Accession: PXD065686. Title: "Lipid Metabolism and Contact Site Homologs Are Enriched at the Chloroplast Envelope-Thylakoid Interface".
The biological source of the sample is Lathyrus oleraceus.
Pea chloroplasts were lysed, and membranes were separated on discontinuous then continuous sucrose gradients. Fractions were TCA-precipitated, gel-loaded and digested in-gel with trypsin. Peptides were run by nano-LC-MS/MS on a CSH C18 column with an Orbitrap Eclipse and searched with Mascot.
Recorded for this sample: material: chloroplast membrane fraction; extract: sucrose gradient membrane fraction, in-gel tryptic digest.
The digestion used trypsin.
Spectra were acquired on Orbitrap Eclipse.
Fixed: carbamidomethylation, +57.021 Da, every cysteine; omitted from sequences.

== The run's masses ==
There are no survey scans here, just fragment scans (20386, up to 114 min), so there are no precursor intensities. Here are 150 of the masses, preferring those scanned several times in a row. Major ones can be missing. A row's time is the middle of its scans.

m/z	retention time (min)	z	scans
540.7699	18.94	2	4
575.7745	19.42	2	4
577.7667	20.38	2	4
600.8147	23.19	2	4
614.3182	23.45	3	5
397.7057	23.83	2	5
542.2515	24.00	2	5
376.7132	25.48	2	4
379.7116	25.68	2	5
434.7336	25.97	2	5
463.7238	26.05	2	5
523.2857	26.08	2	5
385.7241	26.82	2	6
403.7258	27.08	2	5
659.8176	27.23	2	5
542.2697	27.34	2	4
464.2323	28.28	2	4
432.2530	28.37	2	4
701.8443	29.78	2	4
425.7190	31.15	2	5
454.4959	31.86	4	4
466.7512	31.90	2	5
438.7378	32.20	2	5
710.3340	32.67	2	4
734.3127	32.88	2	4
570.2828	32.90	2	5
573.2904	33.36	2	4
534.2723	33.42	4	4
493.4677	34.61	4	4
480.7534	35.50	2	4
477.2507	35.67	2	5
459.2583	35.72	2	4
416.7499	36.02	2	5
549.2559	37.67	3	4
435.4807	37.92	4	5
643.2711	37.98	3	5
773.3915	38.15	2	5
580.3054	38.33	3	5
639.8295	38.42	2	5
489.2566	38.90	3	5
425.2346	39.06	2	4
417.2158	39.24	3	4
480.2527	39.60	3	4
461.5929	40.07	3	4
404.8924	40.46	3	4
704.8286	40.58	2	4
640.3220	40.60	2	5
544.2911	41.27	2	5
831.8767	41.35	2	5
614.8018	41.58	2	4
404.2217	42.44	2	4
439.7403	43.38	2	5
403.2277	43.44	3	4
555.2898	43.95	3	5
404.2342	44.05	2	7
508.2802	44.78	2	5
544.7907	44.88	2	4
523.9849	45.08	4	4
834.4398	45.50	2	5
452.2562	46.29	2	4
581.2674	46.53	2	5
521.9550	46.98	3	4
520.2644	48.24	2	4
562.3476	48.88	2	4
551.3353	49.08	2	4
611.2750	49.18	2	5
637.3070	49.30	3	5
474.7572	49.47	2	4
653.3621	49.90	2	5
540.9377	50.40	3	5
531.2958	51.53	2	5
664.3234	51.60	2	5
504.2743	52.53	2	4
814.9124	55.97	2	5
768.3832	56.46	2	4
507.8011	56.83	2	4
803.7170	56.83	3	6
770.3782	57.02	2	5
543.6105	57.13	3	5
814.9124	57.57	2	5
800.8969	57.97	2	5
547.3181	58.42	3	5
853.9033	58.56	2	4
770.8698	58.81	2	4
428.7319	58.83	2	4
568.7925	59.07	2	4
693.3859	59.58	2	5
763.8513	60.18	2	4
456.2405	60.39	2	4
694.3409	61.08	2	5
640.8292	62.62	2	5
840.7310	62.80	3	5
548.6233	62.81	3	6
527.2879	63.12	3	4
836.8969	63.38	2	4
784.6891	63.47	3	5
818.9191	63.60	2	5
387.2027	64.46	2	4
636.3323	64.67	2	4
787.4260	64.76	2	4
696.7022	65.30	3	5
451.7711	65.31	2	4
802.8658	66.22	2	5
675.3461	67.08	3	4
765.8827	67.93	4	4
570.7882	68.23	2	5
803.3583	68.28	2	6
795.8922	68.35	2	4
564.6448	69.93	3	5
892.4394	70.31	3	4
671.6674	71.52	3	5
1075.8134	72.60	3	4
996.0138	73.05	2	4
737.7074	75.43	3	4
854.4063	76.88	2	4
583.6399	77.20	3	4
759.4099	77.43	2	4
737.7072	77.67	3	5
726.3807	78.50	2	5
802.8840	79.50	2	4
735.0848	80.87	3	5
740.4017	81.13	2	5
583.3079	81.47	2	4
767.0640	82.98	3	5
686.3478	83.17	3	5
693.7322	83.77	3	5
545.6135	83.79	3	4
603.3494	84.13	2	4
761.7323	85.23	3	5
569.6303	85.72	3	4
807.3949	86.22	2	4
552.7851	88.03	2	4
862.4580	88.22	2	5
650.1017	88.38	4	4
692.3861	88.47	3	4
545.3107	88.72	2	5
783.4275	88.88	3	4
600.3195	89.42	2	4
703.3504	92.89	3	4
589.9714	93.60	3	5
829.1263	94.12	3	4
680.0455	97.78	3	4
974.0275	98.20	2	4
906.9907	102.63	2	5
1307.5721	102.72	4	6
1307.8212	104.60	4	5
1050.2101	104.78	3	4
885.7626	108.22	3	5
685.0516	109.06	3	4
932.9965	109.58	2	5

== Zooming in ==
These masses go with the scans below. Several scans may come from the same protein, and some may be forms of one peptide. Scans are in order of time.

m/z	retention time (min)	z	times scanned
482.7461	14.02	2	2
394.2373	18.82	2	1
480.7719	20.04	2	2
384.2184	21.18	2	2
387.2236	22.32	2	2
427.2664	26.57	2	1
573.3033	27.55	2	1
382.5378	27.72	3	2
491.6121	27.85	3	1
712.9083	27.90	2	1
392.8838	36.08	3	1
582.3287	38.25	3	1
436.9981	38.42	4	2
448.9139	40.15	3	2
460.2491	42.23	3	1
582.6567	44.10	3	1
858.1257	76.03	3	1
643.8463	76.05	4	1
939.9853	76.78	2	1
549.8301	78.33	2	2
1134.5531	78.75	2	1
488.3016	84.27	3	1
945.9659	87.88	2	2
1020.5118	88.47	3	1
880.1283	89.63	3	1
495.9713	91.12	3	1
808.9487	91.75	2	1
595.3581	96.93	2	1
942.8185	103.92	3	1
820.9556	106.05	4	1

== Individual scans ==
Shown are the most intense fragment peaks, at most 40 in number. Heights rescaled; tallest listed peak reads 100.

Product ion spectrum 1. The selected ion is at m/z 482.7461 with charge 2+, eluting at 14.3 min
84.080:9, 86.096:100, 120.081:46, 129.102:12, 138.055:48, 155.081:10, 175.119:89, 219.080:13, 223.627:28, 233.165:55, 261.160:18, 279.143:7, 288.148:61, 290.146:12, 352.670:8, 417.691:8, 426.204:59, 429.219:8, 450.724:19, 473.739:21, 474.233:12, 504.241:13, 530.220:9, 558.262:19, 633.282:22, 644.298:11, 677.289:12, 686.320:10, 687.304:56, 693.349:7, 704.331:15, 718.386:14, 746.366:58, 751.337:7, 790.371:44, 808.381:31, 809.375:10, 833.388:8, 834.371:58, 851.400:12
What each peak is: 86.096 [imm(L/I)], 120.081 [imm(F)], 175.119 [y(1)], 233.165 [a(2)], 261.160 [b(2)], 279.143 [y(4)-H2O++], 288.148 [y(4)++], 290.146 [y(2)], 352.670 [y(5)++], 417.691 [y(6)-NH3++], 426.204 [y(6)++], 429.219 [y(3)-NH3], 473.739 [precursor-H2O++], 474.233 [precursor-NH3++], 530.220 [int(EERD)], 558.262 [y(4)-NH3], 686.320 [y(5)-H2O], 687.304 [y(5)-NH3], 704.331 [y(5)], 790.371 [b(6)], 833.388 [y(6)-H2O], 834.371 [y(6)-NH3], 851.400 [y(6)]
Best hit: IFEERDR (prob. 99%)
Source protein: Ftsh-like protease (ftsh11, Q6A167)

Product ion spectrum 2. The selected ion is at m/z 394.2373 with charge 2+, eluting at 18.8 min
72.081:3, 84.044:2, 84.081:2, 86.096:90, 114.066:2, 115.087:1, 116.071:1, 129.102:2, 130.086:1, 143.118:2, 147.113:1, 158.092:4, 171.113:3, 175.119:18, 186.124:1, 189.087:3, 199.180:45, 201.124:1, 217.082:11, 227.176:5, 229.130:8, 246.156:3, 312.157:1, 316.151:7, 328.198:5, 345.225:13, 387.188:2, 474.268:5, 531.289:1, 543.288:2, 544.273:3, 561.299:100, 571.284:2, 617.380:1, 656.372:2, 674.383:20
What each peak is: 72.081 [imm(V)], 84.044 [imm(E-H2O)], 86.096 [imm(L/I)], 143.118 [int(VA-CO)], 158.092 [y(1)-NH3], 171.113 [int(VA)], 175.119 [y(1)], 189.087 [int(SE-CO)], 199.180 [a(2)], 201.124 [int(IS)], 217.082 [int(SE)], 227.176 [b(2)], 229.130 [y(2)-NH3], 246.156 [y(2)], 316.151 [int(SEV)], 328.198 [y(3)-NH3], 345.225 [y(3)], 387.188 [int(SEVA)], 474.268 [y(4)], 543.288 [y(5)-H2O], 544.273 [y(5)-NH3], 561.299 [y(5)], 656.372 [y(6)-H2O], 674.383 [y(6)]
Best hit: IISEVAR (prob. 98%)
Source protein: Sulfoquinovosyl transferase sqd2 (KIW84_034248, A0A9D4XY39)

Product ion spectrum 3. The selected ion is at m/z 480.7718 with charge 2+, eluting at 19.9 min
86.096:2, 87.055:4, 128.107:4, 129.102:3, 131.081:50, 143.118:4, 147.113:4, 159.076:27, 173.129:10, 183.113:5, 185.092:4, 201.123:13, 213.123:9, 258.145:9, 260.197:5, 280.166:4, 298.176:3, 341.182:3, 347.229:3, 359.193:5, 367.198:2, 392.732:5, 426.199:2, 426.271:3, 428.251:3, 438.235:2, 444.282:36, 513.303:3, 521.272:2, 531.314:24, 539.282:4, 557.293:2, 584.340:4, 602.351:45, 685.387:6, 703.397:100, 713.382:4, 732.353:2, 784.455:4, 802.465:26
What each peak is: 86.096 [imm(L/I)], 129.102 [y(1)-H2O], 131.081 [a(2)], 147.113 [y(1)], 159.076 [b(2)], 173.129 [int(VT-CO)], 183.113 [int(VT-H2O)], 185.092 [int(SP)], 201.123 [int(VT)], 258.145 [b(3)], 260.197 [y(2)], 280.166 [int(PSI-H2O)], 298.176 [int(PSI)], 341.182 [b(4)-H2O], 347.229 [y(3)], 359.193 [b(4)], 392.732 [y(8)-H2O++], 426.271 [y(4)-H2O], 428.251 [y(9)-H2O++], 444.282 [y(4)], 513.303 [y(5)-H2O], 531.314 [y(5)], 584.340 [y(6)-H2O], 602.351 [y(6)], 685.387 [y(7)-H2O], 703.397 [y(7)], 784.455 [y(8)-H2O], 802.465 [y(8)]
Best hit: SAVTASPSIK (prob. 99%)
Source protein: Uncharacterized protein (KIW84_055685, A0A9D4WZ95)

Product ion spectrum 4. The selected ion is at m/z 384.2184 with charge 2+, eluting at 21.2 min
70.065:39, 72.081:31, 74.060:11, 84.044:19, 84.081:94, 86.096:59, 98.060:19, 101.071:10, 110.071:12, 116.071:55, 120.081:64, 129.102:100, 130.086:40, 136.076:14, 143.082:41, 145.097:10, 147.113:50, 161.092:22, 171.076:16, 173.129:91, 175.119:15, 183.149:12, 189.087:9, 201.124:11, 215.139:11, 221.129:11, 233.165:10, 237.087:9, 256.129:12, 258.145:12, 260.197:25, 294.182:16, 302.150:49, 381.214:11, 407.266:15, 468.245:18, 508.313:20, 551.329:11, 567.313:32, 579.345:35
What each peak is: 72.081 [imm(V)], 74.060 [a(1)], 84.081 [imm(K-NH3)], 120.081 [imm(F)], 129.102 [y(1)-H2O], 130.086 [y(1)-NH3], 147.113 [y(1)], 173.129 [a(2)], 201.124 [b(2)], 294.182 [y(2)], 381.214 [y(3)], 468.245 [y(4)], 567.313 [y(5)]
Best hit: TVVSSFK (prob. 95%)
Source protein: glutathione transferase (KIW84_066459, A0A9D4WK05)

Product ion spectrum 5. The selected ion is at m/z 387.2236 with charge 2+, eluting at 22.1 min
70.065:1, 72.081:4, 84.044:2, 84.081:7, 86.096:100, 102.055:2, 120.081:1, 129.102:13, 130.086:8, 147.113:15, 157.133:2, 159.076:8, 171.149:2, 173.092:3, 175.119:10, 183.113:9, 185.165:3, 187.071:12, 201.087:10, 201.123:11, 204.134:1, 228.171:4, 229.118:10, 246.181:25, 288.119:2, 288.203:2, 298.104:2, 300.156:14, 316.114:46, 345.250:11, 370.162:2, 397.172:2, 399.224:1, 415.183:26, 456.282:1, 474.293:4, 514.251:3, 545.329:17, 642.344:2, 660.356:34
What each peak is: 72.081 [imm(V)], 84.044 [imm(E-H2O)], 84.081 [imm(K-NH3)], 86.096 [imm(L/I)], 102.055 [imm(E)], 129.102 [y(1)-H2O], 130.086 [y(1)-NH3], 147.113 [y(1)], 159.076 [int(DA-CO)], 173.092 [int(AE-CO)], 187.071 [int(DA)], 201.087 [int(AE)], 201.123 [a(2)], 228.171 [y(2)-H2O], 229.118 [b(2)], 246.181 [y(2)], 298.104 [int(DAE-H2O)], 300.156 [b(3)], 316.114 [int(DAE)], 345.250 [y(3)], 399.224 [int(AEVV)], 415.183 [int(DAEV)], 456.282 [y(4)-H2O], 474.293 [y(4)], 545.329 [y(5)], 642.344 [y(6)-H2O], 660.356 [y(6)]
Best hit: IDAEVVK (prob. 99%)
Source protein: Ftsh-like protease (ftsh11, Q6A167)

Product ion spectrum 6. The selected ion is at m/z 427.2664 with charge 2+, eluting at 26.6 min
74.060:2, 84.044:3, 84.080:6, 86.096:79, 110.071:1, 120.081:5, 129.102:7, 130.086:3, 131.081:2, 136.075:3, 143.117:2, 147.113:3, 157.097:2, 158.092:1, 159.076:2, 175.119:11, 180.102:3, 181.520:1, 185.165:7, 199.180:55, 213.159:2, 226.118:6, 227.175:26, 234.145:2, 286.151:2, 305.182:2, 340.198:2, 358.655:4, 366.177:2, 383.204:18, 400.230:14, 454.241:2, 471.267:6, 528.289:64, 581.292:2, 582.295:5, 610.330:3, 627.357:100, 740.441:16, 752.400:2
What each peak is: 84.044 [imm(Q-NH3)], 86.096 [imm(L/I)], 129.102 [int(VG-CO)], 157.097 [int(VG)], 158.092 [y(1)-NH3], 175.119 [y(1)], 185.165 [int(LV-CO)], 199.180 [a(2)], 213.159 [int(LV)], 226.118 [int(PQ)], 227.175 [b(2)], 286.151 [y(2)-NH3], 383.204 [y(3)-NH3], 400.230 [y(3)], 454.241 [y(4)-NH3], 471.267 [y(4)], 528.289 [y(5)], 610.330 [y(6)-NH3], 627.357 [y(6)], 740.441 [y(7)]
Best hit: ILVGAPQR (prob. 98%)
Source protein: Fungal lipase-like domain-containing protein (KIW84_046151, A0A9D4XMC4)

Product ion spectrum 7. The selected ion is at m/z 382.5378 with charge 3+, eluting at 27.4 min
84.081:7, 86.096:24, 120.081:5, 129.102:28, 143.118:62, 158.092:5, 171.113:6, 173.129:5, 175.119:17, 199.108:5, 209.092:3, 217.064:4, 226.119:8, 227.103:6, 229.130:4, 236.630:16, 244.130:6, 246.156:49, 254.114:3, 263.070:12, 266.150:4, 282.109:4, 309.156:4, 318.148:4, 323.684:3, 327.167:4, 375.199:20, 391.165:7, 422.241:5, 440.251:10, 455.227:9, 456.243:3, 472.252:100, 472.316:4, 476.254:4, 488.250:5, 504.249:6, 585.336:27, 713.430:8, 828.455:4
What each peak is: 84.081 [imm(K-NH3)], 86.096 [imm(L/I)], 143.118 [a(2)], 158.092 [y(1)-NH3], 171.113 [b(2)], 175.119 [y(1)], 199.108 [int(PE-CO)], 209.092 [int(PE-H2O)], 227.103 [int(PE)], 229.130 [y(2)-NH3], 236.630 [y(4)++], 244.130 [int(DK)], 246.156 [y(2)], 263.070 [int(M[Oxidation]D)], 318.148 [b(3)], 375.199 [y(3)], 391.165 [int(M[Oxidation]DK)], 455.227 [y(4)-NH3], 472.252 [y(4)], 488.250 [y(8)++], 504.249 [int(LM[Oxidation]DK)], 585.336 [y(5)], 713.430 [y(6)], 828.455 [y(7)]
Best hit: GLM[Oxidation]DKLPEAR (prob. 99%)
Source protein: Sulfoquinovosyl transferase sqd2 (KIW84_034248, A0A9D4XY39)

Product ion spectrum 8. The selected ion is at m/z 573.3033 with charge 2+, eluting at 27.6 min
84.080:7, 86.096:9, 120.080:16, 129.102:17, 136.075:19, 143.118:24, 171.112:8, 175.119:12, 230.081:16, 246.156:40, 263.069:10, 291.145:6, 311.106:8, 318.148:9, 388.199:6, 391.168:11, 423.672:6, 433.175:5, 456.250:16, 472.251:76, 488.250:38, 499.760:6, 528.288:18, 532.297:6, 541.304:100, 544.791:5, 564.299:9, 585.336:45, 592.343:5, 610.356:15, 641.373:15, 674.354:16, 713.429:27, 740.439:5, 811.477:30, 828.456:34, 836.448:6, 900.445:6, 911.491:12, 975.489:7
The same neutral mass as scan 7, at another charge and at about the same time. Recurring here: scan 7's b(3), y(1), y(2), y(4), y(5), y(6), y(7) and y(8)++.
What each peak is: 84.080 [imm(K-NH3)], 86.096 [imm(L/I)], 143.118 [a(2)], 171.112 [b(2)], 175.119 [y(1)], 246.156 [y(2)], 263.069 [int(M[Oxidation]D)], 318.148 [b(3)], 391.168 [int(M[Oxidation]DK)], 433.175 [b(4)], 456.250 [y(8)-CH4SO++], 472.251 [y(4)], 488.250 [y(8)++], 541.304 [precursor-CH4SO++], 544.791 [y(9)++], 564.299 [precursor-H2O++], 585.336 [y(5)], 610.356 [b(6)-CH4SO], 674.354 [b(6)], 713.429 [y(6)], 828.456 [y(7)], 836.448 [b(8)-CH4SO], 900.445 [b(8)], 911.491 [y(8)-CH4SO], 975.489 [y(8)]
Best hit: GLM[Oxidation]DKLPEAR (prob. 99%)
Source protein: Sulfoquinovosyl transferase sqd2 (KIW84_034248, A0A9D4XY39)

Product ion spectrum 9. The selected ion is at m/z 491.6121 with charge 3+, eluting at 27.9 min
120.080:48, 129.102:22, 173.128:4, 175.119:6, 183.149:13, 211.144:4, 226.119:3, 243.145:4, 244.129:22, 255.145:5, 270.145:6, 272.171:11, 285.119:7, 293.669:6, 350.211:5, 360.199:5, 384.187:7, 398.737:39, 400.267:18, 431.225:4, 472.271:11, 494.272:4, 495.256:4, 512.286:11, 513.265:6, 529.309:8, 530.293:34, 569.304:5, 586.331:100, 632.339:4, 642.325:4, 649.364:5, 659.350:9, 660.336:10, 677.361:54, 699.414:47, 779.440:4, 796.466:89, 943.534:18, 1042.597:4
What each peak is: 120.080 [imm(F)], 175.119 [y(1)], 183.149 [int(PL-CO)], 211.144 [int(PL)], 226.119 [b(2)-NH3], 243.145 [b(2)], 255.145 [y(2)-NH3], 272.171 [y(2)], 293.669 [y(5)++], 350.211 [y(6)++], 398.737 [y(7)++], 400.267 [y(3)], 431.225 [b(4)], 472.271 [y(8)++], 512.286 [b(5)-H2O], 513.265 [b(5)-NH3], 529.309 [y(4)], 530.293 [b(5)], 569.304 [y(5)-NH3], 586.331 [y(5)], 649.364 [a(6)], 659.350 [b(6)-H2O], 660.336 [b(6)-NH3], 677.361 [b(6)], 699.414 [y(6)], 779.440 [y(7)-NH3], 796.466 [y(7)], 943.534 [y(8)], 1042.597 [y(9)]
Best hit: KNSTVFPLGEKPR (prob. 99%)
Source protein: Uncharacterized protein (KIW84_055685, A0A9D4WZ95)

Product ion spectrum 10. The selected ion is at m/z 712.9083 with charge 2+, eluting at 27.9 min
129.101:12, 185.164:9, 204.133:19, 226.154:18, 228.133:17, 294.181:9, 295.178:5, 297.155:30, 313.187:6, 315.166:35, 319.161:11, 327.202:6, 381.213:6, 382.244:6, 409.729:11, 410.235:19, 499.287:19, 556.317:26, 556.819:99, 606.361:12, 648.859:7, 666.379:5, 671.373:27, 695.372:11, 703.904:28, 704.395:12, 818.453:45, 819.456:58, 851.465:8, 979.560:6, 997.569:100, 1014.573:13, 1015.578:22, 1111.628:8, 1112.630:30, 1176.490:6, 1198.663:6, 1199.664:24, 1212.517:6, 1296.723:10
What each peak is: 129.101 [y(1)-H2O], 228.133 [b(2)], 297.155 [b(3)-H2O], 315.166 [b(3)], 327.202 [int(PTK)], 410.235 [b(4)-H2O], 499.287 [y(9)++], 666.379 [int(PTKPIE)], 671.373 [y(6)], 703.904 [precursor-H2O++], 704.395 [precursor-NH3++], 979.560 [y(9)-H2O], 997.569 [y(9)]
Best hit: INSIPTKPIEGQK (prob. 85%)
Source protein: Phosphoglucomutase, chloroplastic (PGMP, Q9SM59)
Looks chimeric with: KPSPPVPPPSPAPR (2+, m/z 712.41): 226.154 [b(2)], 313.187 [b(3)], 606.361 [b(6)], 818.453 [y(8)], 1014.573 [y(10)], 1111.628 [y(11)], 1198.663 [y(12)]

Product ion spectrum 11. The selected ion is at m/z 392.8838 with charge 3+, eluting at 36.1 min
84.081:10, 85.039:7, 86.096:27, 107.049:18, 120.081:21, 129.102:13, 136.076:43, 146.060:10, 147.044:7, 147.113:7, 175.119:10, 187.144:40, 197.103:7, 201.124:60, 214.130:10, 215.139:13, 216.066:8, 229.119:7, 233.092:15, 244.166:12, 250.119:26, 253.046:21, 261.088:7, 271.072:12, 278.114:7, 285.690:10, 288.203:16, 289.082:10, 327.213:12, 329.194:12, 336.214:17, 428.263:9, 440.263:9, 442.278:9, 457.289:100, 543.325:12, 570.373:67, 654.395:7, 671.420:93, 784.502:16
What each peak is: 84.081 [imm(K-NH3)], 86.096 [imm(L/I)], 129.102 [y(1)-H2O], 136.076 [imm(Y)], 147.113 [y(1)], 187.144 [int(IT-CO)], 201.124 [int(DI-CO)], 214.130 [int(GR)], 215.139 [int(IT)], 229.119 [int(DI)], 244.166 [y(2)], 250.119 [a(2)], 261.088 [b(2)-NH3], 278.114 [b(2)], 285.690 [y(5)++], 327.213 [int(LGR)], 336.214 [y(6)++], 428.263 [int(TLGR)], 440.263 [y(4)-NH3], 457.289 [y(4)], 570.373 [y(5)], 654.395 [y(6)-NH3], 671.420 [y(6)], 784.502 [y(7)]
Best hit: NYDITLGRPK (prob. 99%)
Source protein: glutathione transferase (KIW84_066459, A0A9D4WK05)

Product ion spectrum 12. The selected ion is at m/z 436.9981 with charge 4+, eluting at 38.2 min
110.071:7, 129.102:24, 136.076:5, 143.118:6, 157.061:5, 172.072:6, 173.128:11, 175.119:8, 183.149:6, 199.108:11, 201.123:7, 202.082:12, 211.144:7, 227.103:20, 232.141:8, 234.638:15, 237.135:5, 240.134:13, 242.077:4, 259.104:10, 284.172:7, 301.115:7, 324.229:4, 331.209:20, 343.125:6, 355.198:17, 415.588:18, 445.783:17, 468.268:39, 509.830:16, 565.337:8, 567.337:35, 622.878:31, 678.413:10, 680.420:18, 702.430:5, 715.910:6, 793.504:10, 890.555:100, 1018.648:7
What each peak is: 110.071 [imm(H)], 172.072 [int(NG)], 173.128 [a(2)], 175.119 [y(1)], 183.149 [int(PL-CO)], 199.108 [int(EP-CO)], 201.123 [b(2)], 202.082 [int(SN)], 211.144 [int(PL)], 227.103 [int(EP)], 232.141 [y(2)], 234.638 [y(4)++], 237.135 [int(VH)], 259.104 [int(SNG)], 284.172 [y(5)++], 301.115 [int(NGE)], 324.229 [int(PLI)], 331.209 [y(3)], 355.198 [int(PEK)], 415.588 [y(11)+++], 445.783 [y(8)++], 468.268 [y(4)], 509.830 [y(9)++], 565.337 [int(PEKPL)], 567.337 [y(5)], 622.878 [y(11)++], 680.420 [y(6)], 715.910 [y(13)++], 793.504 [y(7)], 890.555 [y(8)], 1018.648 [y(9)]
Best hit: LSNGEPEKPLIVHVGR (prob. 99%)
Source protein: Sulfoquinovosyl transferase sqd2 (KIW84_034248, A0A9D4XY39)

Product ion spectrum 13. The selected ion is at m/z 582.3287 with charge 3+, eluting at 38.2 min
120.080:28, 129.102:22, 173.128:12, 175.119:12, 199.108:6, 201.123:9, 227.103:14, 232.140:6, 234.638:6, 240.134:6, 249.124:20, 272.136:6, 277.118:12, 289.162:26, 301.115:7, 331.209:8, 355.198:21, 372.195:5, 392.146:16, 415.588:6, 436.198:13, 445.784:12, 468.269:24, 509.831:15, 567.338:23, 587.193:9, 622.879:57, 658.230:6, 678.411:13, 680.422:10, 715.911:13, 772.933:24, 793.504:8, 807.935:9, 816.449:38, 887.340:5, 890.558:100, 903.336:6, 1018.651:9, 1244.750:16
The same neutral mass as scan 12, in a different charge state and at about the same time. Shared peaks include that scan's y(6), y(7), y(8), y(8)++, y(9), y(9)++, y(11)++ and y(13)++.
What each peak is: 173.128 [a(2)], 175.119 [y(1)], 199.108 [int(EP-CO)], 201.123 [b(2)], 227.103 [int(EP)], 232.140 [y(2)], 234.638 [y(4)++], 301.115 [int(NGE)], 331.209 [y(3)], 355.198 [int(PEK)], 445.784 [y(8)++], 468.269 [y(4)], 509.831 [y(9)++], 567.338 [y(5)], 622.879 [y(11)++], 680.422 [y(6)], 715.911 [y(13)++], 772.933 [y(14)++], 793.504 [y(7)], 807.935 [y(15)-NH3++], 816.449 [y(15)++], 890.558 [y(8)], 1018.651 [y(9)], 1244.750 [y(11)]
Best hit: LSNGEPEKPLIVHVGR (prob. 99%)
Source protein: Sulfoquinovosyl transferase sqd2 (KIW84_034248, A0A9D4XY39)

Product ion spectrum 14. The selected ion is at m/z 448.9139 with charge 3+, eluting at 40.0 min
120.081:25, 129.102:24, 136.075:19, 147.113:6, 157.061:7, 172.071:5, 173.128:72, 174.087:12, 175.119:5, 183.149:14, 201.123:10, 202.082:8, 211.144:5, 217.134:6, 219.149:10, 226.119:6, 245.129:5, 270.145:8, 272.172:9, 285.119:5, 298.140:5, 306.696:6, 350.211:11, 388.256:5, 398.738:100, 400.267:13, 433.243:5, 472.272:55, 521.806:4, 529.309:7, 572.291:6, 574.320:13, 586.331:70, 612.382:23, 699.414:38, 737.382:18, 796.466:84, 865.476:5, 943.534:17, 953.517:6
Relative to scan 9, the neutral mass is about 128.09 Da lighter. Recurring here: scan 9's y(4), y(5), y(6), y(6)++, y(7), y(7)++, y(8) and y(8)++.
What each peak is: 120.081 [imm(F)], 173.128 [int(TV-CO)], 174.087 [a(2)], 175.119 [y(1)], 183.149 [int(PL-CO)], 201.123 [int(TV)], 202.082 [b(2)], 211.144 [int(PL)], 217.134 [int(FP-CO)], 245.129 [int(FP)], 272.172 [y(2)], 285.119 [b(3)-H2O], 350.211 [y(6)++], 398.738 [y(7)++], 400.267 [y(3)], 472.272 [y(8)++], 521.806 [y(9)++], 529.309 [y(4)], 586.331 [y(5)], 699.414 [y(6)], 796.466 [y(7)], 943.534 [y(8)]
Best hit: NSTVFPLGEKPR (prob. 99%)
Source protein: Uncharacterized protein (KIW84_055685, A0A9D4WZ95)

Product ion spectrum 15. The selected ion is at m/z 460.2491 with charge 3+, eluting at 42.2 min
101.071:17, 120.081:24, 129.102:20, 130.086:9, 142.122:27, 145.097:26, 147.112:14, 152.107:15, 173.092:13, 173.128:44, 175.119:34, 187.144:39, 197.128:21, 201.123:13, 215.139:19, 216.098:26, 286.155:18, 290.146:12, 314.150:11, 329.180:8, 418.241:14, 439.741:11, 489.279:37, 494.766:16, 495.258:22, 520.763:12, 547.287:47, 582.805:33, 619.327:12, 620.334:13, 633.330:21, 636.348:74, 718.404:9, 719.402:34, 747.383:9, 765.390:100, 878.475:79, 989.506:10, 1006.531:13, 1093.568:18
What each peak is: 101.071 [imm(Q)], 120.081 [imm(F)], 145.097 [int(TA-CO)], 173.092 [int(TA)], 175.119 [y(1)], 187.144 [a(2)], 197.128 [b(2)-H2O], 215.139 [b(2)], 216.098 [int(SQ)], 290.146 [y(2)], 329.180 [int(SQL)], 418.241 [y(3)], 439.741 [y(7)++], 489.279 [y(4)], 494.766 [y(8)-H2O++], 495.258 [y(8)-NH3++], 547.287 [y(9)++], 582.805 [y(10)++], 619.327 [y(5)-NH3], 633.330 [y(11)++], 636.348 [y(5)], 747.383 [y(6)-H2O], 765.390 [y(6)], 878.475 [y(7)], 989.506 [y(8)-NH3], 1006.531 [y(8)], 1093.568 [y(9)]
Best hit: LTASQLEFAKDR (prob. 99%)
Source protein: Ftsh-like protease (ftsh11, Q6A167)

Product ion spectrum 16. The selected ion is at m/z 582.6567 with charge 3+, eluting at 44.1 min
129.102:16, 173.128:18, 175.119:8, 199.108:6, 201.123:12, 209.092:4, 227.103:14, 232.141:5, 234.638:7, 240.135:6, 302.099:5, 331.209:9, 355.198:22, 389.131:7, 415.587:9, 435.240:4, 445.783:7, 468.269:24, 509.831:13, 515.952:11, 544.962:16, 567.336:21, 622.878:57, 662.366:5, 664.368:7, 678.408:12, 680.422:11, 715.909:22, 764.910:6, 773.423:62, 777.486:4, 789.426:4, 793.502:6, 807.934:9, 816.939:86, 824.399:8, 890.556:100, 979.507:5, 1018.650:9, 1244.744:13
Relative to scan 13, this peptide measures about 0.98 Da heavier. The peaks in common include that scan's y(7), y(8), y(8)++, y(9), y(9)++, y(11), y(11)++ and y(13)++. Moved by the same mass, divided by the ion's charge: scan 13's y(14)++ to 773.423, y(15)++ to 816.939.
What each peak is: 173.128 [a(2)], 175.119 [y(1)], 199.108 [int(EP-CO)], 201.123 [b(2)], 209.092 [int(EP-H2O)], 227.103 [int(EP)], 232.141 [y(2)], 234.638 [y(4)++], 302.099 [int(N[Deamidated]GE)], 331.209 [y(3)], 355.198 [int(PEK)], 389.131 [int(SN[Deamidated]GE)], 445.783 [y(8)++], 468.269 [y(4)], 509.831 [y(9)++], 515.952 [y(14)+++], 544.962 [y(15)+++], 567.336 [y(5)], 622.878 [y(11)++], 680.422 [y(6)], 715.909 [y(13)++], 764.910 [y(14)-NH3++], 773.423 [y(14)++], 793.502 [y(7)], 807.934 [y(15)-H2O++], 816.939 [y(15)++], 890.556 [y(8)], 1018.650 [y(9)], 1244.744 [y(11)]
Best hit: LSN[Deamidated]GEPEKPLIVHVGR (prob. 99%)
Source protein: Sulfoquinovosyl transferase sqd2 (KIW84_034248, A0A9D4XY39)

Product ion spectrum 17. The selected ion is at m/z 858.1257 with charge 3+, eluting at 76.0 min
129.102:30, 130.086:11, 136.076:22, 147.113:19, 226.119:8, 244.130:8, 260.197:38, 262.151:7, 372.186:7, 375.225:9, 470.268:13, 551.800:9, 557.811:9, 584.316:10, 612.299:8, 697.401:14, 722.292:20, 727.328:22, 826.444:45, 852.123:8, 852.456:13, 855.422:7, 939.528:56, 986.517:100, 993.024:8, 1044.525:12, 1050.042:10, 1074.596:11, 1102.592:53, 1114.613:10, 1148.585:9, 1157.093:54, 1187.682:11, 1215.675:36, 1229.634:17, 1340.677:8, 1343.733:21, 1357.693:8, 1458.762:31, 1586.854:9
What each peak is: 129.102 [y(1)-H2O], 130.086 [y(1)-NH3], 136.076 [imm(Y)], 147.113 [y(1)], 244.130 [int(DK)], 260.197 [y(2)], 372.186 [int(QDK)], 375.225 [y(3)], 470.268 [b(8)++], 551.800 [b(9)++], 557.811 [y(10)++], 584.316 [b(5)], 612.299 [int(PTAENV)], 697.401 [b(6)], 826.444 [b(7)], 852.123 [precursor-H2O+++], 852.456 [precursor-NH3+++], 939.528 [b(8)], 986.517 [y(9)], 993.024 [b(17)++], 1050.042 [b(18)++], 1074.596 [a(9)], 1102.592 [b(9)], 1114.613 [y(10)], 1148.585 [b(20)-NH3++], 1157.093 [b(20)++], 1187.682 [a(10)], 1215.675 [b(10)], 1229.634 [y(11)], 1340.677 [y(12)-NH3], 1343.733 [b(11)], 1357.693 [y(12)], 1458.762 [b(12)], 1586.854 [b(13)]
Best hit: GRQEILELYLQDKPTAENVDIK (prob. 99%)
Source protein: Ftsh-like protease (ftsh11, Q6A167)

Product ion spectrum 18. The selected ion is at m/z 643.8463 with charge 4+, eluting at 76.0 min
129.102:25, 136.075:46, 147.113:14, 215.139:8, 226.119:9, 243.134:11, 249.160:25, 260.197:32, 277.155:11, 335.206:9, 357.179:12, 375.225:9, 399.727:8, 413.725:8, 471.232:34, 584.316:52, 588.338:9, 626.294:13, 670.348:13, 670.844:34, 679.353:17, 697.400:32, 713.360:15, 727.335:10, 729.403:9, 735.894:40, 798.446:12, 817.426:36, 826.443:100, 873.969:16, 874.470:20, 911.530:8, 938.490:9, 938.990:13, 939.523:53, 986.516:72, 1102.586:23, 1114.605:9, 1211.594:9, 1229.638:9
Same neutral mass as scan 17, in a different charge state and at about the same time. Recurring here: scan 17's b(8), b(9), y(1), y(2), y(3), y(9), y(10) and y(11).
What each peak is: 129.102 [y(1)-H2O], 136.075 [imm(Y)], 147.113 [y(1)], 215.139 [int(EI-CO)], 243.134 [int(EI)], 249.160 [int(LY-CO)], 260.197 [y(2)], 277.155 [int(LY)], 357.179 [int(LQD)], 375.225 [y(3)], 413.725 [b(7)++], 471.232 [b(4)], 584.316 [b(5)], 588.338 [y(5)], 670.348 [y(12)-H2O++], 670.844 [y(12)-NH3++], 679.353 [y(12)++], 697.400 [b(6)], 735.894 [y(13)++], 798.446 [a(7)], 817.426 [y(14)++], 826.443 [b(7)], 873.969 [y(15)++], 874.470 [y(15)++ M+1], 911.530 [a(8)], 938.490 [y(16)++], 938.990 [y(16)++ M+1], 939.523 [b(8)], 986.516 [y(9)], 1102.586 [b(9)], 1114.605 [y(10)], 1229.638 [y(11)]
Best hit: GRQEILELYLQDKPTAENVDIK (prob. 99%)
Source protein: Ftsh-like protease (ftsh11, Q6A167)

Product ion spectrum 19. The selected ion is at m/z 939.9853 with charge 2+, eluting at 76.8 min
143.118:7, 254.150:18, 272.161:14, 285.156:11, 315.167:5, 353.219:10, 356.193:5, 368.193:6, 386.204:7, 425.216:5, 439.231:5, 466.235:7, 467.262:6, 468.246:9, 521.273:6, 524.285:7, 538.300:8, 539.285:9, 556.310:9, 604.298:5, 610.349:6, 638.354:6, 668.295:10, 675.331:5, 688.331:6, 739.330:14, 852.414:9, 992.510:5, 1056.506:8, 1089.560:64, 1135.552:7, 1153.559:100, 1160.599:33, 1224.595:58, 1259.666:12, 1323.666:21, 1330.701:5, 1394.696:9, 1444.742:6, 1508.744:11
What each peak is: 143.118 [a(2)], 254.150 [b(3)-H2O], 272.161 [b(3)], 285.156 [int(VNA)], 315.167 [int(TVN)], 353.219 [b(4)-H2O], 356.193 [int(NAVA)], 386.204 [int(TVNA)], 466.235 [y(4)], 467.262 [b(5)-H2O], 468.246 [b(5)-NH3], 538.300 [b(6)-H2O], 539.285 [b(6)-NH3], 556.310 [b(6)], 604.298 [y(6)-CH4SO], 638.354 [b(7)-NH3], 668.295 [y(6)], 675.331 [y(7)-CH4SO], 739.330 [y(7)], 852.414 [y(8)], 992.510 [y(10)-CH4SO], 1056.506 [y(10)], 1089.560 [y(11)-CH4SO], 1135.552 [y(11)-H2O], 1153.559 [y(11)], 1160.599 [y(12)-CH4SO], 1224.595 [y(12)], 1259.666 [y(13)-CH4SO], 1323.666 [y(13)], 1330.701 [y(14)-CH4SO], 1394.696 [y(14)], 1444.742 [y(15)-CH4SO], 1508.744 [y(15)]
Best hit: GITVNAVAPGFIASDM[Oxidation]TAK (prob. 99%)
Source protein: 3-oxoacyl-[acyl-carrier-protein] reductase (KIW84_052854, A0A9D5AFT2)

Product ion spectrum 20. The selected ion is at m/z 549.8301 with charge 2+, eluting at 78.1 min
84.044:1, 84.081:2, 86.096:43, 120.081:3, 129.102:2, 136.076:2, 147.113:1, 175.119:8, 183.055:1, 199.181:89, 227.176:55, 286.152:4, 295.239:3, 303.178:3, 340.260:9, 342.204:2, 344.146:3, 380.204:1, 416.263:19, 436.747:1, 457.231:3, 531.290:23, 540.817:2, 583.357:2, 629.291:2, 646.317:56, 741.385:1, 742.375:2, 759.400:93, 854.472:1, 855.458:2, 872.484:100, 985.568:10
What each peak is: 84.081 [imm(K-NH3)], 86.096 [imm(L/I)], 129.102 [y(1)-H2O], 147.113 [y(1)], 199.181 [a(2)], 227.176 [b(2)], 340.260 [b(3)], 380.204 [y(7)++], 436.747 [y(8)++], 741.385 [y(7)-H2O], 742.375 [y(7)-NH3], 759.400 [y(7)], 854.472 [y(8)-H2O], 855.458 [y(8)-NH3], 872.484 [y(8)], 985.568 [y(9)]
Best hit: ILLTDPR[Deamidated]AAK (prob. 40%)
Source protein: a variant or close relative of FtsZ protein (ftsZ, O65875), if the peptide is right

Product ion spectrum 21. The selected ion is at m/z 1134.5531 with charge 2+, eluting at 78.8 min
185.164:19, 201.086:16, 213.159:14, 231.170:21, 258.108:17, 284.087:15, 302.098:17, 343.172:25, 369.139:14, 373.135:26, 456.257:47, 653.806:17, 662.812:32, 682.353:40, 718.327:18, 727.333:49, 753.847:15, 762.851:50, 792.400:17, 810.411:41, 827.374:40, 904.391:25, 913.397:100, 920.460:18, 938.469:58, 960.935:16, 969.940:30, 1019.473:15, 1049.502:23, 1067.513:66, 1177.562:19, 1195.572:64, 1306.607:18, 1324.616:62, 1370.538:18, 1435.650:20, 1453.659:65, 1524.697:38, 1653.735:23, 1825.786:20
What each peak is: 201.086 [int(EA)], 213.159 [y(2)-H2O], 231.170 [y(2)], 258.108 [int(EQ)], 284.087 [int(EGD-H2O)], 302.098 [int(EGD)], 343.172 [b(3)], 373.135 [int(AEGD)], 456.257 [b(4)], 653.806 [b(11)-H2O++], 662.812 [b(11)++], 682.353 [b(6)], 718.327 [b(12)-H2O++], 727.333 [b(12)++], 753.847 [b(13)-H2O++], 762.851 [b(13)++], 792.400 [b(7)-H2O], 810.411 [b(7)], 827.374 [b(14)++], 904.391 [b(16)-H2O++], 913.397 [b(16)++], 920.460 [b(8)-H2O], 938.469 [b(8)], 960.935 [b(17)-H2O++], 969.940 [b(17)++], 1019.473 [b(18)++], 1049.502 [b(9)-H2O], 1067.513 [b(9)], 1177.562 [b(10)-H2O], 1195.572 [b(10)], 1306.607 [b(11)-H2O], 1324.616 [b(11)], 1435.650 [b(12)-H2O], 1453.659 [b(12)], 1524.697 [b(13)], 1653.735 [b(14)], 1825.786 [b(16)]
Best hit: EGRLPEQQEQEEAEGDLVLV (prob. 99%)
Source protein: Ftsh-like protease (ftsh11, Q6A167)

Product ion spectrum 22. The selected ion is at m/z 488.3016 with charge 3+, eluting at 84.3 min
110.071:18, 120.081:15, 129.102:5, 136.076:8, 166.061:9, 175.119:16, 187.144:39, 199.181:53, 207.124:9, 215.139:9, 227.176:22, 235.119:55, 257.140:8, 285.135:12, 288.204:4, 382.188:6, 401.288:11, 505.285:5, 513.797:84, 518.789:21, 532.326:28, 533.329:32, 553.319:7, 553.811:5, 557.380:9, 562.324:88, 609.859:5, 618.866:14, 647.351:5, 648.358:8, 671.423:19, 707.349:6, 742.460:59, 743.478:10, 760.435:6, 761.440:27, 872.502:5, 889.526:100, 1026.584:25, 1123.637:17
What each peak is: 110.071 [imm(H)], 120.081 [imm(F)], 175.119 [y(1)], 199.181 [a(2)], 207.124 [int(PH-CO)], 227.176 [b(2)], 235.119 [int(PH)], 257.140 [int(HF-CO)], 285.135 [int(HF)], 288.204 [y(2)], 382.188 [int(PHF)], 401.288 [y(3)], 505.285 [y(9)-NH3++], 513.797 [y(9)++], 553.811 [y(10)-NH3++], 557.380 [y(5)], 562.324 [y(10)++], 618.866 [y(11)++], 671.423 [y(6)], 742.460 [y(7)], 872.502 [y(8)-NH3], 889.526 [y(8)], 1026.584 [y(9)], 1123.637 [y(10)]
Best hit: ILIPHFANGVLLR (prob. 99%)
Source protein: Embryo defective 1273 (KIW84_063013, A0A9D4W8Z4)

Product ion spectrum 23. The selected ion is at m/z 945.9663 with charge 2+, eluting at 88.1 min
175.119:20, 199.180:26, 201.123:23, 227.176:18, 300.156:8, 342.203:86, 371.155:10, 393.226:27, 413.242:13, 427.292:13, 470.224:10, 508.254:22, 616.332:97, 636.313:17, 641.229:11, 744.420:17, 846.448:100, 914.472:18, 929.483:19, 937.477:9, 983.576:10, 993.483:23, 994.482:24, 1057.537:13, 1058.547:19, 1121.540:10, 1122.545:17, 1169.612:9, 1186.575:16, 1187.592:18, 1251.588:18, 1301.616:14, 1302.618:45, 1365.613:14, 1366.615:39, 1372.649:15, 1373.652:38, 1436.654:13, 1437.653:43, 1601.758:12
What each peak is: 175.119 [y(1)], 199.180 [a(2)], 227.176 [b(2)], 300.156 [int(DIA)], 342.203 [b(3)], 393.226 [y(3)], 413.242 [int(LDIA)], 508.254 [y(4)], 636.313 [y(5)], 846.448 [y(7)], 929.483 [y(8)-CH4SO], 993.483 [y(8)], 994.482 [y(8) M+1], 1121.540 [y(9)], 1301.616 [y(11)-CH4SO], 1365.613 [y(11)], 1372.649 [y(12)-CH4SO], 1436.654 [y(12)]
Best hit: LLDIADEQM[Oxidation]PLQDAFR (prob. 99%)
Source protein: FtsZ protein (ftsZ, O65875)

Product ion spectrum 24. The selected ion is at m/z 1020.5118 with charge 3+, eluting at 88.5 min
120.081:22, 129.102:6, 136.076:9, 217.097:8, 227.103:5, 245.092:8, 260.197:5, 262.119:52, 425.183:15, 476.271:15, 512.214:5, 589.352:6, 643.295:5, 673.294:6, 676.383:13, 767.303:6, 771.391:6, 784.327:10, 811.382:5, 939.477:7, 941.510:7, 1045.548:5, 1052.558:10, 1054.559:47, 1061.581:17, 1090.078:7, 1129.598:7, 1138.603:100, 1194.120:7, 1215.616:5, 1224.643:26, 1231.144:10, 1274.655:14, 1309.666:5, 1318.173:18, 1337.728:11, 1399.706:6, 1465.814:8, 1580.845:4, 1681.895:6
What each peak is: 120.081 [imm(F)], 129.102 [y(1)-H2O], 136.076 [imm(Y)], 227.103 [int(PE)], 245.092 [b(2)-NH3], 260.197 [y(2)], 262.119 [b(2)], 425.183 [b(3)], 476.271 [y(4)], 512.214 [b(4)], 589.352 [y(5)], 643.295 [int(PESITD)], 676.383 [y(6)], 767.303 [b(7)-NH3], 784.327 [b(7)], 941.510 [y(17)++], 1045.548 [y(19)-H2O++], 1054.559 [y(19)++], 1061.581 [y(10)], 1090.078 [y(20)++], 1129.598 [y(21)-H2O++], 1138.603 [y(21)++], 1194.120 [y(22)-NH3++], 1224.643 [y(11)], 1231.144 [y(23)++], 1274.655 [y(24)++], 1309.666 [y(25)-NH3++], 1318.173 [y(25)++], 1337.728 [y(12)], 1399.706 [y(26)++], 1465.814 [y(13)], 1580.845 [y(14)], 1681.895 [y(15)]
Best hit: FNYSSGQPAPESITDKIYGNTLSISEIK (prob. 99%)
Source protein: Phosphoglucomutase, chloroplastic (PGMP, Q9SM59)

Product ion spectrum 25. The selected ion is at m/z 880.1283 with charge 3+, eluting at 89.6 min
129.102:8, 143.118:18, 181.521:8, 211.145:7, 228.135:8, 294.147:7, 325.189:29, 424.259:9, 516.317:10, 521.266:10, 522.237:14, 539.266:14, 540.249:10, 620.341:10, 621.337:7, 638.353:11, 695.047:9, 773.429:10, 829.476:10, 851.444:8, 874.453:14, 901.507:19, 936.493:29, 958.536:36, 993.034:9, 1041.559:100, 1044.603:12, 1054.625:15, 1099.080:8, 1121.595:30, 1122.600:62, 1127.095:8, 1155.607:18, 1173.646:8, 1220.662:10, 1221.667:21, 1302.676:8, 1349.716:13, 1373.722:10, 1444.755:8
What each peak is: 129.102 [y(1)-H2O], 143.118 [a(2)], 211.145 [int(PL)], 228.135 [b(3)], 325.189 [int(NPL)], 516.317 [y(5)], 539.266 [b(7)-H2O], 540.249 [b(7)-NH3], 638.353 [int(PLLGEQ)], 829.476 [y(8)], 851.444 [y(16)++], 874.453 [precursor-NH3+++], 936.493 [y(18)++], 993.034 [y(19)++], 1041.559 [y(20)++], 1044.603 [y(10)], 1127.095 [y(22)++], 1155.607 [y(23)++], 1173.646 [y(11)], 1302.676 [y(12)], 1373.722 [y(13)], 1444.755 [y(14)]
Best hit: GLGTGGNPLLGEQAAEESKEAIANALK (prob. 99%)
Source protein: FtsZ protein (ftsZ, O65875)

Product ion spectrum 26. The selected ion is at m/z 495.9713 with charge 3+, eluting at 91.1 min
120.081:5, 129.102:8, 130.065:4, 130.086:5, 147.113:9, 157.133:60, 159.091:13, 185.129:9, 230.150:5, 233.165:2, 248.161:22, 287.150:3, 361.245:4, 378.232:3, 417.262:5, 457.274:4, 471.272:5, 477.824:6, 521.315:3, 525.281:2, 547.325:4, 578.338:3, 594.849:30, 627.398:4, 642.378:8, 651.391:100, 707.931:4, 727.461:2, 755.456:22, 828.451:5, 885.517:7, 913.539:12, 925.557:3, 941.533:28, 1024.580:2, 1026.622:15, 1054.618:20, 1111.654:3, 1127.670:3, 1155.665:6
What each peak is: 120.081 [imm(F)], 129.102 [y(1)-H2O], 130.086 [y(1)-NH3], 147.113 [y(1)], 157.133 [a(2)], 159.091 [imm(W)], 185.129 [b(2)], 230.150 [y(2)-H2O], 248.161 [y(2)], 361.245 [y(3)], 417.262 [int(LFR)], 521.315 [y(8)++], 525.281 [int(PLQW)], 547.325 [y(4)], 594.849 [y(9)++], 651.391 [y(10)++], 707.931 [y(11)++], 885.517 [y(7)]
Best hit: AILFRPLQWITK (prob. 99%)
Source protein: Sulfoquinovosyl transferase sqd2 (KIW84_034248, A0A9D4XY39)

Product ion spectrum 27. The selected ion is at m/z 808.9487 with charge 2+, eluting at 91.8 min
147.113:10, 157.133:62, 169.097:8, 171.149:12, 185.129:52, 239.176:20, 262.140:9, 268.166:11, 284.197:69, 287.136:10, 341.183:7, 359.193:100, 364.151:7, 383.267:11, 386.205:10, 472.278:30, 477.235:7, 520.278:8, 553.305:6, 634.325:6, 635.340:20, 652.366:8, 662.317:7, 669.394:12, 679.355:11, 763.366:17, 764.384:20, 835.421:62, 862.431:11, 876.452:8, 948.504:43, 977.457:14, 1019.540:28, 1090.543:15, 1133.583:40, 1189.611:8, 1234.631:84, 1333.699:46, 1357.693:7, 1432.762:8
What each peak is: 147.113 [y(1)], 157.133 [a(2)], 185.129 [b(2)], 262.140 [y(2)], 284.197 [b(3)], 287.136 [int(TNA)], 341.183 [y(3)-H2O], 359.193 [y(3)], 364.151 [int(AEY)], 383.267 [b(4)], 386.205 [int(VTNA)], 472.278 [y(4)], 477.235 [int(IAEY)], 635.340 [y(5)], 652.366 [b(7)-NH3], 669.394 [b(7)], 764.384 [y(6)], 835.421 [y(7)], 948.504 [y(8)], 1019.540 [y(9)], 1133.583 [y(10)], 1234.631 [y(11)], 1333.699 [y(12)], 1432.762 [y(13)]
Best hit: ALVVTNAIAEYLPDK (prob. 99%)
Source protein: Ftsh-like protease (ftsh11, Q6A167)
Looks chimeric with: IFPAVLDVENPEFK (2+, m/z 809.43): 520.278 [y(4)], 634.325 [y(5)], 763.366 [y(6)], 862.431 [y(7)], 977.457 [y(8)], 1090.543 [y(9)], 1189.611 [y(10)], 1357.693 [y(12)]

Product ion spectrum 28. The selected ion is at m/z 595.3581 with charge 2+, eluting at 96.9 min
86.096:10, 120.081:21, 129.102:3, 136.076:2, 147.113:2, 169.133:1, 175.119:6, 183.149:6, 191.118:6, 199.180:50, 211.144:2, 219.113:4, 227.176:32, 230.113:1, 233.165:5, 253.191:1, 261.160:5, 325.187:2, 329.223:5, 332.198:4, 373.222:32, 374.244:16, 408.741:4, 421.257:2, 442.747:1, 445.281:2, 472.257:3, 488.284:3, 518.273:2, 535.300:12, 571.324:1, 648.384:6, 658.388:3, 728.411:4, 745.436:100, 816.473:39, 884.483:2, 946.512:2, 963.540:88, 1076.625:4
What each peak is: 86.096 [imm(L/I)], 120.081 [imm(F)], 175.119 [y(1)], 183.149 [int(PI-CO)], 191.118 [int(FA-CO)], 199.180 [a(2)], 211.144 [int(PI)], 219.113 [int(FA)], 227.176 [b(2)], 233.165 [int(LF-CO)], 261.160 [int(LF)], 325.187 [int(PIN)], 332.198 [int(LFA)], 373.222 [y(6)++], 374.244 [b(3)], 408.741 [y(7)++], 421.257 [y(3)], 445.281 [b(4)], 472.257 [int(PINF)], 518.273 [y(4)-NH3], 535.300 [y(4)], 571.324 [int(PINFV)], 648.384 [y(5)], 728.411 [y(6)-NH3], 745.436 [y(6)], 816.473 [y(7)], 946.512 [y(8)-NH3], 963.540 [y(8)], 1076.625 [y(9)]
Best hit: LLFAPINFVR (prob. 99%)
Source protein: Fungal lipase-like domain-containing protein (KIW84_046151, A0A9D4XMC4)

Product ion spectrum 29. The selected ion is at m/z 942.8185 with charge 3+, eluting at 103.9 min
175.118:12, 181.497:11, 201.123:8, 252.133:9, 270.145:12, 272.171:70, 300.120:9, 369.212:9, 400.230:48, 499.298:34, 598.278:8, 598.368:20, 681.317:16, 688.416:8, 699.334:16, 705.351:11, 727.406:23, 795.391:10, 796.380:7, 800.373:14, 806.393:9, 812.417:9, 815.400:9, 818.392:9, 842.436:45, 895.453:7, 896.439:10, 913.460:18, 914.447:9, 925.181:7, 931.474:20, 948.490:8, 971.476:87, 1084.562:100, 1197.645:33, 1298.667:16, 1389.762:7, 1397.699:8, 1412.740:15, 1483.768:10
What each peak is: 175.118 [y(1)], 201.123 [b(2)], 270.145 [b(3)-H2O], 272.171 [y(2)], 300.120 [int(PDS)], 369.212 [b(4)-H2O], 400.230 [y(3)], 499.298 [y(4)], 598.278 [int(PDSLAN)], 598.368 [y(5)], 727.406 [y(6)], 800.373 [b(8)-H2O], 818.392 [b(8)], 842.436 [y(7)], 913.460 [b(9)-H2O], 914.447 [b(9)-NH3], 931.474 [b(9)], 948.490 [y(17)++], 971.476 [y(8)], 1084.562 [y(9)], 1197.645 [y(10)], 1412.740 [y(12)], 1483.768 [y(13)]
Best hit: ISSVETNSLPDSLANTLIEDEVVQPR (prob. 99%)
Source protein: Fungal lipase-like domain-containing protein (KIW84_046151, A0A9D4XMC4)

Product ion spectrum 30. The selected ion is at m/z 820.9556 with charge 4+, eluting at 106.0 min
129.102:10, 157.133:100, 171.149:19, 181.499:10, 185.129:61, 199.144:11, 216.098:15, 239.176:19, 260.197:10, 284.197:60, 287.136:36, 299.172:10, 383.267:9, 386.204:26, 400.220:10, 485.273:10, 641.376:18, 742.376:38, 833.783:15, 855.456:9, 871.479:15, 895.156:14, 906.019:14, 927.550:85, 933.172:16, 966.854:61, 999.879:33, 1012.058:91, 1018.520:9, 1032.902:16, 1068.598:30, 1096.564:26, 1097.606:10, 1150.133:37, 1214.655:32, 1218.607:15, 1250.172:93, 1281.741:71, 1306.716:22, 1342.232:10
Compared with scan 27, the neutral mass is about 1663.91 Da heavier. Shared peaks include that scan's b(2), b(3) and b(4).
What each peak is: 129.102 [y(1)-H2O], 157.133 [a(2)], 171.149 [int(VV-CO)], 185.129 [b(2)], 199.144 [int(VV)], 216.098 [int(TN)], 260.197 [y(2)], 284.197 [b(3)], 287.136 [int(TNA)], 299.172 [int(NAI)], 383.267 [b(4)], 386.204 [int(VTNA)], 400.220 [int(TNAI)], 641.376 [y(12)++], 833.783 [y(23)+++], 855.456 [b(16)-H2O++], 871.479 [y(24)+++], 895.156 [y(25)+++], 906.019 [y(17)++], 927.550 [y(8)], 933.172 [y(26)+++], 966.854 [y(27)+++], 999.879 [y(28)+++], 1012.058 [y(19)++], 1032.902 [y(29)+++], 1068.598 [y(20)++], 1150.133 [y(21)++], 1214.655 [y(22)++], 1250.172 [y(23)++], 1281.741 [y(12)], 1306.716 [y(24)++], 1342.232 [y(25)++]
Best hit: ALVVTNAIAEYLPDKESGKPSGIPSLLQELK (prob. 99%)
Source protein: Ftsh-like protease (ftsh11, Q6A167)

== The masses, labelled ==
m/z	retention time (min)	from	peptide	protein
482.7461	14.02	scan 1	IFEERDR	ftsh11
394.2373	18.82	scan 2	IISEVAR	Sulfoquinovosyl transferase sqd2 (A0A9D4XY39)
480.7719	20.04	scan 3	SAVTASPSIK	Uncharacterized protein (A0A9D4WZ95)
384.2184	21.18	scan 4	TVVSSFK	glutathione transferase (A0A9D4WK05)
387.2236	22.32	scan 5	IDAEVVK	ftsh11
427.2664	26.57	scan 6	ILVGAPQR	Fungal lipase-like domain-containing protein (A0A9D4XMC4)
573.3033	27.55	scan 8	GLM[Oxidation]DKLPEAR	Sulfoquinovosyl transferase sqd2 (A0A9D4XY39)
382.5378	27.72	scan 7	GLM[Oxidation]DKLPEAR	Sulfoquinovosyl transferase sqd2 (A0A9D4XY39)
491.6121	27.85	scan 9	KNSTVFPLGEKPR	Uncharacterized protein (A0A9D4WZ95)
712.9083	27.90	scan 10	INSIPTKPIEGQK	PGMP
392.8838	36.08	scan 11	NYDITLGRPK	glutathione transferase (A0A9D4WK05)
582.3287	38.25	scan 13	LSNGEPEKPLIVHVGR	Sulfoquinovosyl transferase sqd2 (A0A9D4XY39)
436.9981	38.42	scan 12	LSNGEPEKPLIVHVGR	Sulfoquinovosyl transferase sqd2 (A0A9D4XY39)
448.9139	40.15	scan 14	NSTVFPLGEKPR	Uncharacterized protein (A0A9D4WZ95)
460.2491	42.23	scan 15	LTASQLEFAKDR	ftsh11
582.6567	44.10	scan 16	LSN[Deamidated]GEPEKPLIVHVGR	Sulfoquinovosyl transferase sqd2 (A0A9D4XY39)
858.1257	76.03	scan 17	GRQEILELYLQDKPTAENVDIK	ftsh11
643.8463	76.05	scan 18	GRQEILELYLQDKPTAENVDIK	ftsh11
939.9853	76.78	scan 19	GITVNAVAPGFIASDM[Oxidation]TAK	3-oxoacyl-[acyl-carrier-protein] reductase (A0A9D5AFT2)
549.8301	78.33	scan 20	ILLTDPR[Deamidated]AAK (only a guess)	a variant or close relative of ftsZ, if the peptide is right
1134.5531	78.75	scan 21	EGRLPEQQEQEEAEGDLVLV	ftsh11
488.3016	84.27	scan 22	ILIPHFANGVLLR	Embryo defective 1273 (A0A9D4W8Z4)
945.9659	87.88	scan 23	LLDIADEQM[Oxidation]PLQDAFR	ftsZ
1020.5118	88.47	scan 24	FNYSSGQPAPESITDKIYGNTLSISEIK	PGMP
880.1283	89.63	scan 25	GLGTGGNPLLGEQAAEESKEAIANALK	ftsZ
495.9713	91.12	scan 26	AILFRPLQWITK	Sulfoquinovosyl transferase sqd2 (A0A9D4XY39)
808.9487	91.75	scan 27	ALVVTNAIAEYLPDK	ftsh11
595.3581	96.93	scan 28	LLFAPINFVR	Fungal lipase-like domain-containing protein (A0A9D4XMC4)
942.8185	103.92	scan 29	ISSVETNSLPDSLANTLIEDEVVQPR	Fungal lipase-like domain-containing protein (A0A9D4XMC4)
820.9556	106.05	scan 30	ALVVTNAIAEYLPDKESGKPSGIPSLLQELK	ftsh11

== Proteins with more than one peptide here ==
- Scans 1, 5, 15, 17, 18, 21, 27 and 30: 7 peptides of Ftsh-like protease (ftsh11, Q6A167). These scans cover residues 189-195, 208-238, 510-531, 564-575, 714-720 and 767-786 of its 786 residues.
- Scans 2, 7, 8, 12, 13, 16 and 26: 4 peptides of Sulfoquinovosyl transferase sqd2 (KIW84_034248, A0A9D4XY39). These scans cover residues 181-187, 301-316, 328-337 and 489-500 of its 511 residues.
- Scans 3, 9 and 14: 3 peptides of Uncharacterized protein (KIW84_055685, A0A9D4WZ95). These scans cover residues 56-78 of its 195 residues.
- Scans 4 and 11: 2 peptides of glutathione transferase (KIW84_066459, A0A9D4WK05). These scans cover residues 203-209 and 262-271 of its 350 residues.
- Scans 6, 28 and 29: 3 peptides of Fungal lipase-like domain-containing protein (KIW84_046151, A0A9D4XMC4). These scans cover residues 398-423, 654-661 and 918-927 of its 1024 residues.
- Scans 10 and 24: 2 peptides of Phosphoglucomutase, chloroplastic (PGMP, Q9SM59). These scans cover residues 72-84 and 198-225 of its 626 residues.
- Scans 23 and 25: 2 peptides of FtsZ protein (ftsZ, O65875). These scans cover residues 121-147 and 222-237 of its 423 residues. Scan 20 may belong here too.